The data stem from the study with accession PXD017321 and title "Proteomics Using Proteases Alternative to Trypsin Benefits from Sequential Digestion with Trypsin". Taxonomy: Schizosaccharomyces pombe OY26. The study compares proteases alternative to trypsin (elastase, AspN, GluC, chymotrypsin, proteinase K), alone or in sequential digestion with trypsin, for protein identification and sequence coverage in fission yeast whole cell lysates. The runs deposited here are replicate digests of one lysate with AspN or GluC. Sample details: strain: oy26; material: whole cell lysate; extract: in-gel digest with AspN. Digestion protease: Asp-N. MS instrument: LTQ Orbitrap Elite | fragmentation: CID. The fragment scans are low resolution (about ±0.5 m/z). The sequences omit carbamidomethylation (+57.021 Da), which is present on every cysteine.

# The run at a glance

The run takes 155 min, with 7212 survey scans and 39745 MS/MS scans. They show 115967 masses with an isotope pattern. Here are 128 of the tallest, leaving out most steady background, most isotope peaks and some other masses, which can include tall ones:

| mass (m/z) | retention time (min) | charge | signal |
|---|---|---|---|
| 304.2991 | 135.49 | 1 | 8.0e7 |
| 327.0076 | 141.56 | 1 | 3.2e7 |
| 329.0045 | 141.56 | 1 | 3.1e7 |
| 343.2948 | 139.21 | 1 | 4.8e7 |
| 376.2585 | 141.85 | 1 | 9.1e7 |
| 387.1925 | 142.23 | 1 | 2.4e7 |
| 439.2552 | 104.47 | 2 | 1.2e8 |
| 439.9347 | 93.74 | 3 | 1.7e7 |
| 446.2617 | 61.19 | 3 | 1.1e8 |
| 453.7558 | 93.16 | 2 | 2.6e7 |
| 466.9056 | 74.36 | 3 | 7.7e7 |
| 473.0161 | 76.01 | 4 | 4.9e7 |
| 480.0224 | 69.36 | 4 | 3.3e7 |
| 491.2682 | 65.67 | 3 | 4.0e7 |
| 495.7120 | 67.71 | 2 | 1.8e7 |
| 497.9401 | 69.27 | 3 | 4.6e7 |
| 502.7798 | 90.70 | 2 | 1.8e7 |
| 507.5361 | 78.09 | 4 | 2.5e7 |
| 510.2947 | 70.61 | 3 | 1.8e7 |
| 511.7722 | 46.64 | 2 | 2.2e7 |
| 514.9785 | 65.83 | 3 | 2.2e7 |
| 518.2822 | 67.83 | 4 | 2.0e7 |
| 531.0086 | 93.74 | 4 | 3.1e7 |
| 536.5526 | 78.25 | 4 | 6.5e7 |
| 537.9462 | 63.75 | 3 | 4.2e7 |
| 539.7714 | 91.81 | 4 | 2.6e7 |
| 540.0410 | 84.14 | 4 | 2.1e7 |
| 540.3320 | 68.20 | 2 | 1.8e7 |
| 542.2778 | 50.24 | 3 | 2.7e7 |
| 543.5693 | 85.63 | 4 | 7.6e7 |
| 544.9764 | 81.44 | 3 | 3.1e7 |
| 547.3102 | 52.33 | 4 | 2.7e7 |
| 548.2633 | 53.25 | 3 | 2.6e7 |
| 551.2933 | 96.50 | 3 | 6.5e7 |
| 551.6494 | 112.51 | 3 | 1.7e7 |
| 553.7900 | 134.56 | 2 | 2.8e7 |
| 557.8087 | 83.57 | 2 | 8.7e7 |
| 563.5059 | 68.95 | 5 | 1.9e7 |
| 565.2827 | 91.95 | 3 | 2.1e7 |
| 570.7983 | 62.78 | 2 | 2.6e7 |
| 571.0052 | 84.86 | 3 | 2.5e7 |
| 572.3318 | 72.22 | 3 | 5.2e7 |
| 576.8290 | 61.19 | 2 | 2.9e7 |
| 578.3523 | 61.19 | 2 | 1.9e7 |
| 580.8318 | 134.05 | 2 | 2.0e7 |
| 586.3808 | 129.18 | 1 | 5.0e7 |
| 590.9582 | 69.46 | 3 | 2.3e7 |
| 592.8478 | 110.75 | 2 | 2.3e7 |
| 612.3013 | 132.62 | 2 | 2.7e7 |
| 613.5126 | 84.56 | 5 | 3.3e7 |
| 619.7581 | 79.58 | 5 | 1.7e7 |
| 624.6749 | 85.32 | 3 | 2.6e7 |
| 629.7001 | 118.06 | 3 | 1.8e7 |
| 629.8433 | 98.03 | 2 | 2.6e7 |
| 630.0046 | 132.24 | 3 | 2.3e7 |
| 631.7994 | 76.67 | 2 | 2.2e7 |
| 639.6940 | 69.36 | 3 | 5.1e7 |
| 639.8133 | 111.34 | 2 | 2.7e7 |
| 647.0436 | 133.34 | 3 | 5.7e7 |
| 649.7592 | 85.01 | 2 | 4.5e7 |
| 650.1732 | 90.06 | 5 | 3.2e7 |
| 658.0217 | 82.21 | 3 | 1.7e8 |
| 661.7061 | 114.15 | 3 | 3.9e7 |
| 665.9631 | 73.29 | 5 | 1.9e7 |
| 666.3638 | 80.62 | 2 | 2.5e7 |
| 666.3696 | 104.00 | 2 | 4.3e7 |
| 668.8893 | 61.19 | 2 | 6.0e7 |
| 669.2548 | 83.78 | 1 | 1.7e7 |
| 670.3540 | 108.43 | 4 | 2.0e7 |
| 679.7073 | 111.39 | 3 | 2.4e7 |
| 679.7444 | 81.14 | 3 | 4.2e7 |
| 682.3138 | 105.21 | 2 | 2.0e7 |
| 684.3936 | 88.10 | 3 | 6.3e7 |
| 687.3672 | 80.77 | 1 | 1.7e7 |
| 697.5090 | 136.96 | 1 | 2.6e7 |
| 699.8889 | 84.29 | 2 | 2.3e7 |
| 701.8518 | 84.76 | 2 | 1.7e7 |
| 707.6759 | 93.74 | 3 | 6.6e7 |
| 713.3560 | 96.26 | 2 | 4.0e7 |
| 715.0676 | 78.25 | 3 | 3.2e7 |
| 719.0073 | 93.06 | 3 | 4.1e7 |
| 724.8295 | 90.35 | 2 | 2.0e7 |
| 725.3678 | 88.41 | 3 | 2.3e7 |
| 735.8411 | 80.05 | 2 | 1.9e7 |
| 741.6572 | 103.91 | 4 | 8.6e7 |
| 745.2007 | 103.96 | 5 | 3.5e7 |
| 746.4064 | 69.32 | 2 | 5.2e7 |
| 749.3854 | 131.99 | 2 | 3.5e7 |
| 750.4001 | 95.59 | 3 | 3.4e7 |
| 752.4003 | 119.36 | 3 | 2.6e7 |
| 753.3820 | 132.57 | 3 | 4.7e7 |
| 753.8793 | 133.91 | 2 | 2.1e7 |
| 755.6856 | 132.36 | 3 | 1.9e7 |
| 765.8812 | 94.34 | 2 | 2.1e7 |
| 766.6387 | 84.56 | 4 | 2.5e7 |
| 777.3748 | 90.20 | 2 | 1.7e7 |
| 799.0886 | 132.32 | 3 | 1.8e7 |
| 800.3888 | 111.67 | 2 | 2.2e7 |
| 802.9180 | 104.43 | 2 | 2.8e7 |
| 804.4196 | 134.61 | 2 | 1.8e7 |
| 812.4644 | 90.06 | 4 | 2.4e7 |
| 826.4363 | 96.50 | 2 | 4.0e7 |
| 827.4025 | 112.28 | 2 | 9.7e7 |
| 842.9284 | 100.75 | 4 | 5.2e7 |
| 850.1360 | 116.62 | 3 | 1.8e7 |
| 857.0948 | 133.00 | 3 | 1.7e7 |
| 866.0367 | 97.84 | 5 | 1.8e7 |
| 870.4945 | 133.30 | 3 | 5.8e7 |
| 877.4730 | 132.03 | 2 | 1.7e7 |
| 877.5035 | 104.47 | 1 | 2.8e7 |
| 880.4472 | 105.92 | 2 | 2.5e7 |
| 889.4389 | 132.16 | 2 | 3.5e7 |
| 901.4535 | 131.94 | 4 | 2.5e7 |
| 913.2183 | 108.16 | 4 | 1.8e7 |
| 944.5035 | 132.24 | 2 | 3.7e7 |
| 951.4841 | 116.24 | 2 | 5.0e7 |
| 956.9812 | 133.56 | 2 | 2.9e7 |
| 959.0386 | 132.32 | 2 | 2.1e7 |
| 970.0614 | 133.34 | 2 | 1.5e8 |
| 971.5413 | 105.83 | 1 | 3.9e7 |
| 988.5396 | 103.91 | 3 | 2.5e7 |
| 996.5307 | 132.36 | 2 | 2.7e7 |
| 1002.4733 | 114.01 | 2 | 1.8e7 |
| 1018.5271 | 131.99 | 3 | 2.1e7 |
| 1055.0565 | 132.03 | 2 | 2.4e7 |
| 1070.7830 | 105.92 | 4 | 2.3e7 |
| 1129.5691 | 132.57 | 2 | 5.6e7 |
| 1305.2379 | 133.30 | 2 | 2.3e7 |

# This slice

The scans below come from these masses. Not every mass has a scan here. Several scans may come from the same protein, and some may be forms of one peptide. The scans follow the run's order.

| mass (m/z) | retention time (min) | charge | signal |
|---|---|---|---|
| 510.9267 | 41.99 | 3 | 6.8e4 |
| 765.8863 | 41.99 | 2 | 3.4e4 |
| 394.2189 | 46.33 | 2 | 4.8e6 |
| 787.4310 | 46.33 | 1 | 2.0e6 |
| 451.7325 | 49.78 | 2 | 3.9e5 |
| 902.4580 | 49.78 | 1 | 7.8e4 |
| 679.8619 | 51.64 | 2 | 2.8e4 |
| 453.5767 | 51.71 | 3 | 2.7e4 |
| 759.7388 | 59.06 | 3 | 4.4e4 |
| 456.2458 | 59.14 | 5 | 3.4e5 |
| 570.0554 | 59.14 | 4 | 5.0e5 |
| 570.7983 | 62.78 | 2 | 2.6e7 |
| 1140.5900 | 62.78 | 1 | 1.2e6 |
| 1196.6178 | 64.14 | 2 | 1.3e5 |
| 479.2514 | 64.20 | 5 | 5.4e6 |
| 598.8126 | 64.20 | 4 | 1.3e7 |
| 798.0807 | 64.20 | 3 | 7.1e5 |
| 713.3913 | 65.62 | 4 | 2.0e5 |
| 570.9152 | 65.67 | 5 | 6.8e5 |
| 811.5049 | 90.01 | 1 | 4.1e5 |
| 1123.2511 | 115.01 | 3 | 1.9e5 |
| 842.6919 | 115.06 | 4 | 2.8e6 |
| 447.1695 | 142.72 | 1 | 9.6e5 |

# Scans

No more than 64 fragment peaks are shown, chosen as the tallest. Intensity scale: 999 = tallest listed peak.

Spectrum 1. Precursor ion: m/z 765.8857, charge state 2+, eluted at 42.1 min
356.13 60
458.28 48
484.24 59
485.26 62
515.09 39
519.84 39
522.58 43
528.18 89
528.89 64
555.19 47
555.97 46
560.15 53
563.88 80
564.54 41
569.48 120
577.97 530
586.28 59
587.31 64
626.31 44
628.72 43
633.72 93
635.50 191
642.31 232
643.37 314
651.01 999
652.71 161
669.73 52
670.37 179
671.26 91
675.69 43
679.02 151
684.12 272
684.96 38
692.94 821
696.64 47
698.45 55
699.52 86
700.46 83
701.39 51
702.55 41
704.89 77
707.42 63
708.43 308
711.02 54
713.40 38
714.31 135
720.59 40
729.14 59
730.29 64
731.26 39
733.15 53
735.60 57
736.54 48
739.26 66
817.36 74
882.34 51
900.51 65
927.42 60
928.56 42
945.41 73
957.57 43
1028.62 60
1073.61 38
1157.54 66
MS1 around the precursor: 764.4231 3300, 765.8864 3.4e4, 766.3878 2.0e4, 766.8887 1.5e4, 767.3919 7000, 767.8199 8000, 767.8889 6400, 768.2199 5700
Call: DDARKKWGAEQVQ
Probability: 0.99
Lower-ranked matches: none close
Source protein: Phosphoglycerate mutase (gpm1, P36623)
Ions assigned:
356.13 y3-H2O
458.28 b4
485.26 y4-H2O
586.28 b5
643.37 b11²⁺
651.01 y11²⁺
692.94 b12²⁺
699.52 y12-H2O²⁺
708.43 y12²⁺
714.31 b6
817.36 y7
882.34 b7-H2O
900.51 b7
927.42 y8-H2O
928.56 y8-H2O M+1
945.41 y8
957.57 b8
1028.62 b9
1073.61 y9
1157.54 b10

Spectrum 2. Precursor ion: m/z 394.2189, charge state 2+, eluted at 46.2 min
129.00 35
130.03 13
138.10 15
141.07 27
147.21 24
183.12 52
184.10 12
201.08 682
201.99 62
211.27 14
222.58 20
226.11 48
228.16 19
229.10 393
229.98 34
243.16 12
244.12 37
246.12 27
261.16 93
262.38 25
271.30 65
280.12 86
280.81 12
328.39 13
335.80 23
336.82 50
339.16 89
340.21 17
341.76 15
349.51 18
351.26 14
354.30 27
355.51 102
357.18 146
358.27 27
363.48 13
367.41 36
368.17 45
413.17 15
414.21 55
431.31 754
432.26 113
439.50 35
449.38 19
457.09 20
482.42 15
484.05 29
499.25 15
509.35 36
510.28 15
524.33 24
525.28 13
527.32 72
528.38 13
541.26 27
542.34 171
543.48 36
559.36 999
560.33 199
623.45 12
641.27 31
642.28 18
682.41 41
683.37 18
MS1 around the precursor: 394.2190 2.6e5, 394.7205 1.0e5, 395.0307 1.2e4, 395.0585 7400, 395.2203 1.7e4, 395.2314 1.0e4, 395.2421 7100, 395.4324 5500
Call: DLQGLNK
Probability: 0.99
Lower-ranked matches: none close
Source protein: Phosphoglycerate mutase (gpm1, P36623)
Ions assigned:
147.21 y1
201.08 a2
229.10 b2
244.12 y2-NH3
261.16 y2
280.12 y5²⁺
336.82 y6²⁺
339.16 b3-H2O
357.18 b3
358.27 b3 M+1
431.31 y4
432.26 y4 M+1
509.35 b5-H2O
527.32 b5
528.38 b5 M+1
542.34 y5-NH3
543.48 y5-NH3 M+1
559.36 y5
560.33 y5 M+1
641.27 b6

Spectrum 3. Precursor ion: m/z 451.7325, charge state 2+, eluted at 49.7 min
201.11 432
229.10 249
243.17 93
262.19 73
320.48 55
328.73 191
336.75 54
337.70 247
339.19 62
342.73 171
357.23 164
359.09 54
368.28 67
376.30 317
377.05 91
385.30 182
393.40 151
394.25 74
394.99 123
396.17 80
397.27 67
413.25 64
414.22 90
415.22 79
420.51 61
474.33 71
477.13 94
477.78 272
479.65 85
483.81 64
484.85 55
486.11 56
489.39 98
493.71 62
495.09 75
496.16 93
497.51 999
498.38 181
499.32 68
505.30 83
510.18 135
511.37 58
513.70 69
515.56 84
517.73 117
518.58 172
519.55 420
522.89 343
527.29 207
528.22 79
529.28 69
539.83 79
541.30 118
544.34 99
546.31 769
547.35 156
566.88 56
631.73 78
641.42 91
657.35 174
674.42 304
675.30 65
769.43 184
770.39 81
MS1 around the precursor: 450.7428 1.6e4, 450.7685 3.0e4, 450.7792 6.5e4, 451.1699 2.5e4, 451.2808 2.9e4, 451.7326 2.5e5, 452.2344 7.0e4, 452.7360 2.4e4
Relative to scan 2, this peptide measures about 115.03 Da heavier. Shared peaks include that scan's b2, b3, b5 and b6. Shifted by that mass, divided by the ion's charge: scan 2's y1 to 262.19 (y2 here), y2 to 376.30 (y3 here), y4 to 546.31 (y5 here), y5 to 674.42 (y6 here), y5²⁺ to 337.70 (y6²⁺ here).
Call: DLQGLNKD
Probability: 0.99
Lower-ranked matches: none close
Source protein: Phosphoglycerate mutase (gpm1, P36623)
Ions assigned:
201.11 a2
229.10 b2
262.19 y2
337.70 y6²⁺
339.19 b3-H2O
357.23 b3
359.09 y3-NH3
376.30 y3
414.22 b4
489.39 y4
510.18 b5-NH3
511.37 b5-NH3 M+1
527.29 b5
546.31 y5
547.35 y5 M+1
641.42 b6
657.35 y6-NH3
674.42 y6
675.30 y6 M+1
769.43 b7

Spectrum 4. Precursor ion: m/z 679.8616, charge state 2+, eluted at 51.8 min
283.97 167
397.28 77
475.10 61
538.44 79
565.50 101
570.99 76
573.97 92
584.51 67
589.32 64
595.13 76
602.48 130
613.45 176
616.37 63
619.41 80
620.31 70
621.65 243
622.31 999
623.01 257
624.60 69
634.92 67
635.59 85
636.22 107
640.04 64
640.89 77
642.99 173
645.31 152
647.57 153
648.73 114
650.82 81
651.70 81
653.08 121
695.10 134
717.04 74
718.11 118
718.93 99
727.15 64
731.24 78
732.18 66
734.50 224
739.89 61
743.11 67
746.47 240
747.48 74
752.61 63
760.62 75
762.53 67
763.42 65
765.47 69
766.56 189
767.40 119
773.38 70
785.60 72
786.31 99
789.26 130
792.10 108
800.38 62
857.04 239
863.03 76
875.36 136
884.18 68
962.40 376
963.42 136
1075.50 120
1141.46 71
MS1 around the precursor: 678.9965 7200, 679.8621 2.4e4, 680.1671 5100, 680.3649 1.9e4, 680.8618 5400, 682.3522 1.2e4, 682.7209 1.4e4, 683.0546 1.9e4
Call: DPALSETGIKEAK
Probability: 0.99
Lower-ranked matches: none close
Source protein: Phosphoglycerate mutase (gpm1, P36623)
Ions assigned:
283.97 b3
475.10 y4
573.97 y11²⁺
595.13 b6-H2O
613.45 y12-H2O²⁺
622.31 y12²⁺
645.31 y6
746.47 y7
747.48 y7 M+1
875.36 y8
962.40 y9
963.42 y9 M+1
1075.50 y10
1141.46 b11

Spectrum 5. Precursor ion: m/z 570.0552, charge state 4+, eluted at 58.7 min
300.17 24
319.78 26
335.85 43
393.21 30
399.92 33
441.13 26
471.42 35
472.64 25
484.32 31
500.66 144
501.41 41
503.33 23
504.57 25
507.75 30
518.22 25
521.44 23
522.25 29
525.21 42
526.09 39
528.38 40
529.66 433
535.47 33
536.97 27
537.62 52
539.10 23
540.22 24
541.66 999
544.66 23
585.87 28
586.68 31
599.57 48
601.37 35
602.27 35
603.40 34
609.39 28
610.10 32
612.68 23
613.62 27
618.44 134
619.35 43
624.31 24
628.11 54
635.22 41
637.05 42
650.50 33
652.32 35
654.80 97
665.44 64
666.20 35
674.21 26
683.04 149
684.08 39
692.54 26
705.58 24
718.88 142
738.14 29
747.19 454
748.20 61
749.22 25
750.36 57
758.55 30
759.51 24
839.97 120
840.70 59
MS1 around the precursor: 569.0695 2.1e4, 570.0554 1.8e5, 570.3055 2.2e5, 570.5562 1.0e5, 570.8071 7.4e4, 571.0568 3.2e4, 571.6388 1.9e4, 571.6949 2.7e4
Call: DARKKWGAEQVQIWRRSY
Probability: 0.90
Lower-ranked matches: none close
Source protein: Phosphoglycerate mutase (gpm1, P36623)
Ions assigned:
618.44 y9²⁺ or b15³⁺
683.04 y10²⁺
747.19 y12²⁺
839.97 y13²⁺ or b14-H2O²⁺

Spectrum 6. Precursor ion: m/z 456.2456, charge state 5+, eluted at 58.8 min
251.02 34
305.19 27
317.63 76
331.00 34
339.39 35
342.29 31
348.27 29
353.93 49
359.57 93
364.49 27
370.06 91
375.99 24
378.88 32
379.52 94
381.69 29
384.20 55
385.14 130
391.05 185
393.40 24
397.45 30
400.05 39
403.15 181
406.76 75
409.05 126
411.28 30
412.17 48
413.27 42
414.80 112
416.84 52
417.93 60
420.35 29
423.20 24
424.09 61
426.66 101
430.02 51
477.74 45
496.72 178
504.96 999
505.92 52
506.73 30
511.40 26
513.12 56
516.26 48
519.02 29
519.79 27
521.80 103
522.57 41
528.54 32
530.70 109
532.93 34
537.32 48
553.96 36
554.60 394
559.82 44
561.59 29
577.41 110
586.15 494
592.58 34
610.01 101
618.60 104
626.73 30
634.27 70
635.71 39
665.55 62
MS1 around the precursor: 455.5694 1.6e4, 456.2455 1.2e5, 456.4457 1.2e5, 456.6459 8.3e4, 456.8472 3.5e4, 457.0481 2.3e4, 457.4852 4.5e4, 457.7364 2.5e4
Call: DARKKWGAEQVQIWRRSY
Probability: 0.90
Lower-ranked matches: none close
Source protein: Phosphoglycerate mutase (gpm1, P36623)
Ions assigned:
391.05 b10³⁺
504.96 y7²⁺
521.80 b9²⁺
554.60 y8²⁺ or y13-H2O³⁺
586.15 b10²⁺
618.60 y9²⁺ or b15³⁺

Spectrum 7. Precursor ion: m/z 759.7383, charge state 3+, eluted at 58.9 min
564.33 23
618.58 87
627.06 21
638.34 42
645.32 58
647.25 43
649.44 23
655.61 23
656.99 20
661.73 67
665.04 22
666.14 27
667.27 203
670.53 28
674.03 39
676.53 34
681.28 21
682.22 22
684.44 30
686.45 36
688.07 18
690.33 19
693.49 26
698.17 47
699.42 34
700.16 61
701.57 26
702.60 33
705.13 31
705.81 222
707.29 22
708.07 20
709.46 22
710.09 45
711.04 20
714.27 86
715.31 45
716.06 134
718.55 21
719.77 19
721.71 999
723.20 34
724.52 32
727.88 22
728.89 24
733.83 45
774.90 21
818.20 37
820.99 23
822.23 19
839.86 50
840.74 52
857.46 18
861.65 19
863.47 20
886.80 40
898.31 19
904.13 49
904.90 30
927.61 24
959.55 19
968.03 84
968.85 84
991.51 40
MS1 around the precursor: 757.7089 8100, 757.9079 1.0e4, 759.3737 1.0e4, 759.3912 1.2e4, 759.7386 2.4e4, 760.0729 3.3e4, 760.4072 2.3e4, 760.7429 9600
Call: DARKKWGAEQVQIWRRSY
Probability: 0.90
Lower-ranked matches: none close
Source protein: Phosphoglycerate mutase (gpm1, P36623)
Ions assigned:
618.58 y9²⁺ or b15³⁺
721.71 y17³⁺
968.03 y15²⁺

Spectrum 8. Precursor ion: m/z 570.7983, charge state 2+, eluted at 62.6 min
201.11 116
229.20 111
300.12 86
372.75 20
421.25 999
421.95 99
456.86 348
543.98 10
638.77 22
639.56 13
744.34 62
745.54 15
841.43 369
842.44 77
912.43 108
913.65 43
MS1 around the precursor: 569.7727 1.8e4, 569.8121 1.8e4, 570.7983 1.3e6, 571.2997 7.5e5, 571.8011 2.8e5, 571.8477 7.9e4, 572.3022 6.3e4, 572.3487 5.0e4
Call: DIAPPNGESLK
Probability: 0.90
Lower-ranked matches: none close
Source protein: Phosphoglycerate mutase (gpm1, P36623)
Ions assigned:
201.11 a2
229.20 b2
300.12 b3
421.25 y8²⁺
456.86 y9²⁺
744.34 y7
841.43 y8
842.44 y8 M+1
912.43 y9

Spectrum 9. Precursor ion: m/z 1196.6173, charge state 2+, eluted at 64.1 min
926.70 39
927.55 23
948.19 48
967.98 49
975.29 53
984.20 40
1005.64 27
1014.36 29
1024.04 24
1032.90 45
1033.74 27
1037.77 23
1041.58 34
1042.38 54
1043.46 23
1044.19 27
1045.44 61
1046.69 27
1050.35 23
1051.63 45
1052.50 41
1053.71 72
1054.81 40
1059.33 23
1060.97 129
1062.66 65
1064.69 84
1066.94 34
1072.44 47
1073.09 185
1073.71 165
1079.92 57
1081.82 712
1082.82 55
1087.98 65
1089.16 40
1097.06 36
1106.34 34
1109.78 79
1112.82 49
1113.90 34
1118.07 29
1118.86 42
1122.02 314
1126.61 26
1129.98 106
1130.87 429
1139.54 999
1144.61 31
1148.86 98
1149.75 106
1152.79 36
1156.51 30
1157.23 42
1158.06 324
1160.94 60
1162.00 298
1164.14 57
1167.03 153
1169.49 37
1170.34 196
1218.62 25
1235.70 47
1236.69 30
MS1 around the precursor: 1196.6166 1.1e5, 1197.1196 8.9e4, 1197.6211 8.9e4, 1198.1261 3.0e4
Call: DDARKKWGAEQVQIWRRSY
Probability: 0.90
Lower-ranked matches: none close
Source protein: Phosphoglycerate mutase (gpm1, P36623)
Ions assigned:
1081.82 y17²⁺
1139.54 b10-H2O or y18²⁺
1235.70 y9
1236.69 y9 M+1

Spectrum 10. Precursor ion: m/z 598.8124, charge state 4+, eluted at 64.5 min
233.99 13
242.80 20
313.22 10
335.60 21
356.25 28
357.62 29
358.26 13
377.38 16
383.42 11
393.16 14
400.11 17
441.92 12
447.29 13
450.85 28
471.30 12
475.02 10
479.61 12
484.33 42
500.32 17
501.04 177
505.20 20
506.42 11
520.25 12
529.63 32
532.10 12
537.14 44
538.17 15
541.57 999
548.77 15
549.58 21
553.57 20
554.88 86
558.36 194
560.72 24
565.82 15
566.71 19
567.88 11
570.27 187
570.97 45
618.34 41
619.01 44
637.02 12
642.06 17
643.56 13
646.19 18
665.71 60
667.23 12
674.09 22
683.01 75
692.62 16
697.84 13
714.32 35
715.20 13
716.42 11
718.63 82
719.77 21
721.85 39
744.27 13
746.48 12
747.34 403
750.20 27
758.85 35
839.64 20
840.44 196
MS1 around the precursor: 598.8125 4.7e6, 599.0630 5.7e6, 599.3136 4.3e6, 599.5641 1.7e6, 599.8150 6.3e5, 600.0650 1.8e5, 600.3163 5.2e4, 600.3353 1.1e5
Call: DDARKKWGAEQVQIWRRSY
Probability: 0.99
Lower-ranked matches: none close
Source protein: Phosphoglycerate mutase (gpm1, P36623)
Ions assigned:
450.85 b7²⁺
558.36 a5
570.27 b10-H2O²⁺
618.34 y9²⁺
683.01 y10²⁺
714.32 b6
715.20 b6 M+1
718.63 y11²⁺
747.34 y12²⁺

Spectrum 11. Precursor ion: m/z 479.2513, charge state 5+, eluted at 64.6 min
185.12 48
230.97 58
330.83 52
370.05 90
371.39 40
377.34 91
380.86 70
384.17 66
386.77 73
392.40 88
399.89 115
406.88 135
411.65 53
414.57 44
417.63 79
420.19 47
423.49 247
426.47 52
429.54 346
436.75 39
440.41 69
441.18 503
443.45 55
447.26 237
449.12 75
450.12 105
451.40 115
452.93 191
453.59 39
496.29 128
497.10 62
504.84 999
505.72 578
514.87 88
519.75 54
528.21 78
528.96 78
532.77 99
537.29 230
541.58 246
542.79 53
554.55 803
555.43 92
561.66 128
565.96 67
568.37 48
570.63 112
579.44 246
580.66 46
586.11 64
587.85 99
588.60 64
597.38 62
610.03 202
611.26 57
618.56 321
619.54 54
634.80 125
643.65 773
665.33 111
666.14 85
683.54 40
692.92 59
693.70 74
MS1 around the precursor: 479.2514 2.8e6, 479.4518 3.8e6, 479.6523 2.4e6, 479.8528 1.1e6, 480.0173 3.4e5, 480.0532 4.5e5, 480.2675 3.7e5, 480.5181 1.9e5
Compared with scan 6, the neutral mass is about 115.03 Da heavier. Shifted by that mass, divided by the ion's charge: that scan's b9²⁺ to 579.44 (b10²⁺ here), b10²⁺ to 643.65 (b11²⁺ here), b10³⁺ to 429.54 (b11³⁺ here).
Call: DDARKKWGAEQVQIWRRSY
Probability: 0.90
Lower-ranked matches: none close
Source protein: Phosphoglycerate mutase (gpm1, P36623)
Ions assigned:
230.97 b2
429.54 b11³⁺
441.18 b4-NH3 or y6²⁺
504.84 y7²⁺ or b13³⁺
514.87 b9²⁺
554.55 y8²⁺ or y13-H2O³⁺
579.44 b10²⁺
618.56 y9²⁺
643.65 b11²⁺
692.92 b12²⁺

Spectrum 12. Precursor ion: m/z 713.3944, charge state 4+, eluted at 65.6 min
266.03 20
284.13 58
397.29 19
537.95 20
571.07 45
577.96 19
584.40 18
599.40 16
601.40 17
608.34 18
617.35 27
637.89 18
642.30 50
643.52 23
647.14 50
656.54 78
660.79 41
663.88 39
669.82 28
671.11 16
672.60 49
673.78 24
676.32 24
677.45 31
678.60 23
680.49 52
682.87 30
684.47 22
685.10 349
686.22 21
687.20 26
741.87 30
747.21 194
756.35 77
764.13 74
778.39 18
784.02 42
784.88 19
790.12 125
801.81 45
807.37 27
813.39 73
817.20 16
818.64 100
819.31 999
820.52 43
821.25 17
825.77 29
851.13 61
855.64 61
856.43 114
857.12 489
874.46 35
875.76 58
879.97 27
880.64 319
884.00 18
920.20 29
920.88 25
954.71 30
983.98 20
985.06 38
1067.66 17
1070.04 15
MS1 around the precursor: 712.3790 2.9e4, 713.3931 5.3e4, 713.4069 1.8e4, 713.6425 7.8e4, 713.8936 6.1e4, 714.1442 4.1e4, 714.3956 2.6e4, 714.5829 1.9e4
Call: DPALSETGIKEAKLGGERLKSRGYKF
Probability: 0.99
Lower-ranked matches: none close
Source protein: Phosphoglycerate mutase (gpm1, P36623)
Ions assigned:
284.13 b3
790.12 y21³⁺
855.64 y15²⁺
856.43 a9
880.64 y24³⁺
920.20 y16²⁺

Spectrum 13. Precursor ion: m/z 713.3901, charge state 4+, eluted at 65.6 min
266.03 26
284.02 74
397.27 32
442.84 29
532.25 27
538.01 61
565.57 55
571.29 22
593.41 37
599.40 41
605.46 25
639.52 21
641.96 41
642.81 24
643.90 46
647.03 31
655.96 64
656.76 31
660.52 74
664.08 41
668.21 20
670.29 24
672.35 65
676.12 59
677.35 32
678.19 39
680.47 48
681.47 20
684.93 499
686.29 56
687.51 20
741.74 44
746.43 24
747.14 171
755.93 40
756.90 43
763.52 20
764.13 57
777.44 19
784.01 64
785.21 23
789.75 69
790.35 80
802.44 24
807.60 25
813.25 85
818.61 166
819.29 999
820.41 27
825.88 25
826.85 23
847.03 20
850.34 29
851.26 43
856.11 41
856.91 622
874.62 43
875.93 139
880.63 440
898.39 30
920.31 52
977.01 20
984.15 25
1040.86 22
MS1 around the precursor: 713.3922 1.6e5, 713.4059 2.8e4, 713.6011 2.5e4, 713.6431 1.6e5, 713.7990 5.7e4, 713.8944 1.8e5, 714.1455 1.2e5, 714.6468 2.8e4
Call: DPALSETGIKEAKLGGERLKSRGYKF
Probability: 0.99
Lower-ranked matches: none close
Source protein: Phosphoglycerate mutase (gpm1, P36623)
Ions assigned:
284.02 b3
397.27 b4
670.29 y5
813.25 y22-NH3³⁺ or y22-H2O³⁺
856.91 y23³⁺
880.63 y24³⁺

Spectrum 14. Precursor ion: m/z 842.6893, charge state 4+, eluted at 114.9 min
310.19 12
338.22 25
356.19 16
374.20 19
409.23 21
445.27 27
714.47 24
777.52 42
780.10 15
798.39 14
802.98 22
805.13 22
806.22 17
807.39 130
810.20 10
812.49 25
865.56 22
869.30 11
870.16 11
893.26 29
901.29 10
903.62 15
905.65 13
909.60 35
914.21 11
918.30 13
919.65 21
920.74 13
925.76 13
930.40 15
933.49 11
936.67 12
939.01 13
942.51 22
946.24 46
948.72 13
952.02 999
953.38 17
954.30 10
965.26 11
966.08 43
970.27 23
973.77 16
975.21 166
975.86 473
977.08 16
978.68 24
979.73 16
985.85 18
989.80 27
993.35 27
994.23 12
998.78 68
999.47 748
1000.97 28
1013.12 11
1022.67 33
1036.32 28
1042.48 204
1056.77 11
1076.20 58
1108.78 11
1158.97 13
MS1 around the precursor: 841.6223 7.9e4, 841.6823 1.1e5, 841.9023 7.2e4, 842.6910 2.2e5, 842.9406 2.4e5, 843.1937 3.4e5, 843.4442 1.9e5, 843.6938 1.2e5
Call: [Acetyl]-TTEAAPNLLVLTRHGESEWNKLNLFTGWK
Probability: 0.90
Lower-ranked matches: QKKHEREEELRKRYEQM[Oxidation]KLEKMNKY (0.05)
Source protein: Phosphoglycerate mutase (gpm1, P36623)
Ions assigned under the best match:
445.27 b4
865.56 y7
975.21 y25³⁺
978.68 y8
979.73 y8 M+1
1042.48 y17-H2O²⁺

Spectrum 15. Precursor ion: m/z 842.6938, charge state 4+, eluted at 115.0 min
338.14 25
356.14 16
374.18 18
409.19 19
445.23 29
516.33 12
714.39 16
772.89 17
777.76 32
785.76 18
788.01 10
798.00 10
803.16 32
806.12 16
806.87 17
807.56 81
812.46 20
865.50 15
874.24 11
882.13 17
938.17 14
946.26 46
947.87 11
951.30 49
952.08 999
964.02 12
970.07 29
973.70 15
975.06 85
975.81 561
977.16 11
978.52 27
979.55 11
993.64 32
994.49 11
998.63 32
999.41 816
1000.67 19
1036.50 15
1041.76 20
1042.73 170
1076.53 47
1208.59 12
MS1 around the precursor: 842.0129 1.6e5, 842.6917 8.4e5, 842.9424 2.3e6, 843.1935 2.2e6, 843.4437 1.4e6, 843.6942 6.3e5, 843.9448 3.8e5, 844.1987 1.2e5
Same precursor as scan 14 and at about the same time. Shared peaks include scan 14's b4, y8 and y25³⁺.
Call: [Acetyl]-TTEAAPNLLVLTRHGESEWNKLNLFTGWK
Probability: 0.90
Lower-ranked matches: none close
Source protein: Phosphoglycerate mutase (gpm1, P36623)
Ions assigned:
445.23 b4
975.06 y25³⁺
978.52 y8
979.55 y8 M+1
1042.73 y17-H2O²⁺

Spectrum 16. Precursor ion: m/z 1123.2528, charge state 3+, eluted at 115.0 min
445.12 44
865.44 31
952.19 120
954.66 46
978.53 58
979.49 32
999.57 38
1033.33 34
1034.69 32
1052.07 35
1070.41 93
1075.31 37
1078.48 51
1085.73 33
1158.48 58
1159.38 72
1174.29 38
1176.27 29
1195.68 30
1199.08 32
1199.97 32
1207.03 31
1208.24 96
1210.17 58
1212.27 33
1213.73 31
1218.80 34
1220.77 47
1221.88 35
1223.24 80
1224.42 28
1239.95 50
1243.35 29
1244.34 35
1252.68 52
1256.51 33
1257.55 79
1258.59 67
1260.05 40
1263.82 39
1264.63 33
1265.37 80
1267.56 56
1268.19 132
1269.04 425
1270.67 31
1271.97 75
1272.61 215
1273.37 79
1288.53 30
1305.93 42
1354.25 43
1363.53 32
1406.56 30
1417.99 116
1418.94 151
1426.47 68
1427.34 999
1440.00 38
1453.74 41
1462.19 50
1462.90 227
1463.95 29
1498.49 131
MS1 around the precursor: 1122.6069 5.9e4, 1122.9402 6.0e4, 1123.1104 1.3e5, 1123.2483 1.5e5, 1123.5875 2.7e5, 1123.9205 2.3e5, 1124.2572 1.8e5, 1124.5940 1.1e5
Same neutral mass as scan 14, at another charge and at about the same time. The peaks in common include scan 14's b4, y7 and y8.
Call: [Acetyl]-TTEAAPNLLVLTRHGESEWNKLNLFTGWK
Probability: 0.90
Lower-ranked matches: none close
Source protein: Phosphoglycerate mutase (gpm1, P36623)
Ions assigned:
445.12 b4
865.44 y7
978.53 y8
979.49 y8 M+1
1195.68 b21²⁺
1208.24 y20²⁺
1220.77 y10
1221.88 y10 M+1
1417.99 y24-H2O²⁺

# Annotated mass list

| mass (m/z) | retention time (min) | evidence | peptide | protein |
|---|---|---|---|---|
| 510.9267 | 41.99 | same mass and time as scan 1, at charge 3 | DDARKKWGAEQVQ | gpm1 |
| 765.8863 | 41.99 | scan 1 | DDARKKWGAEQVQ | gpm1 |
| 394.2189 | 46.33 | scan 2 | DLQGLNK | gpm1 |
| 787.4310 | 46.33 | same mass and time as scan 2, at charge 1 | DLQGLNK | gpm1 |
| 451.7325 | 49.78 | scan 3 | DLQGLNKD | gpm1 |
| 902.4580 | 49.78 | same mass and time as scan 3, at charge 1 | DLQGLNKD | gpm1 |
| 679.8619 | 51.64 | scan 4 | DPALSETGIKEAK | gpm1 |
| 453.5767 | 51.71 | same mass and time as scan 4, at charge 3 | DPALSETGIKEAK | gpm1 |
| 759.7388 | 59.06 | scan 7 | DARKKWGAEQVQIWRRSY | gpm1 |
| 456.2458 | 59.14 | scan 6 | DARKKWGAEQVQIWRRSY | gpm1 |
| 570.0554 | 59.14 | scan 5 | DARKKWGAEQVQIWRRSY | gpm1 |
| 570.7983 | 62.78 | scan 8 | DIAPPNGESLK | gpm1 |
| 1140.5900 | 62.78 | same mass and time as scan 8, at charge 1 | DIAPPNGESLK | gpm1 |
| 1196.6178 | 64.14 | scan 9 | DDARKKWGAEQVQIWRRSY | gpm1 |
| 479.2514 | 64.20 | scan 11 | DDARKKWGAEQVQIWRRSY | gpm1 |
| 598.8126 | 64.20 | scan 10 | DDARKKWGAEQVQIWRRSY | gpm1 |
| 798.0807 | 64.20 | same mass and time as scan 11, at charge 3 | DDARKKWGAEQVQIWRRSY | gpm1 |
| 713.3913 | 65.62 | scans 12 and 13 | DPALSETGIKEAKLGGERLKSRGYKF | gpm1 |
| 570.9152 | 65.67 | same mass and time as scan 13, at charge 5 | DPALSETGIKEAKLGGERLKSRGYKF | gpm1 |
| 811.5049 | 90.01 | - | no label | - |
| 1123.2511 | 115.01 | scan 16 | [Acetyl]-TTEAAPNLLVLTRHGESEWNKLNLFTGWK | gpm1 |
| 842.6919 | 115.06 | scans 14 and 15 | [Acetyl]-TTEAAPNLLVLTRHGESEWNKLNLFTGWK | gpm1 |
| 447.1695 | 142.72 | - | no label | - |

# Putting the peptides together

- Scans 1, 2, 3, 4, 5, 6, 7, 8, 9, 10, 11, 12, 13, 14, 15 and 16: 9 peptides of Phosphoglycerate mutase (gpm1, P36623). These scans cover residues 2-56 and 98-134 of its 211 residues.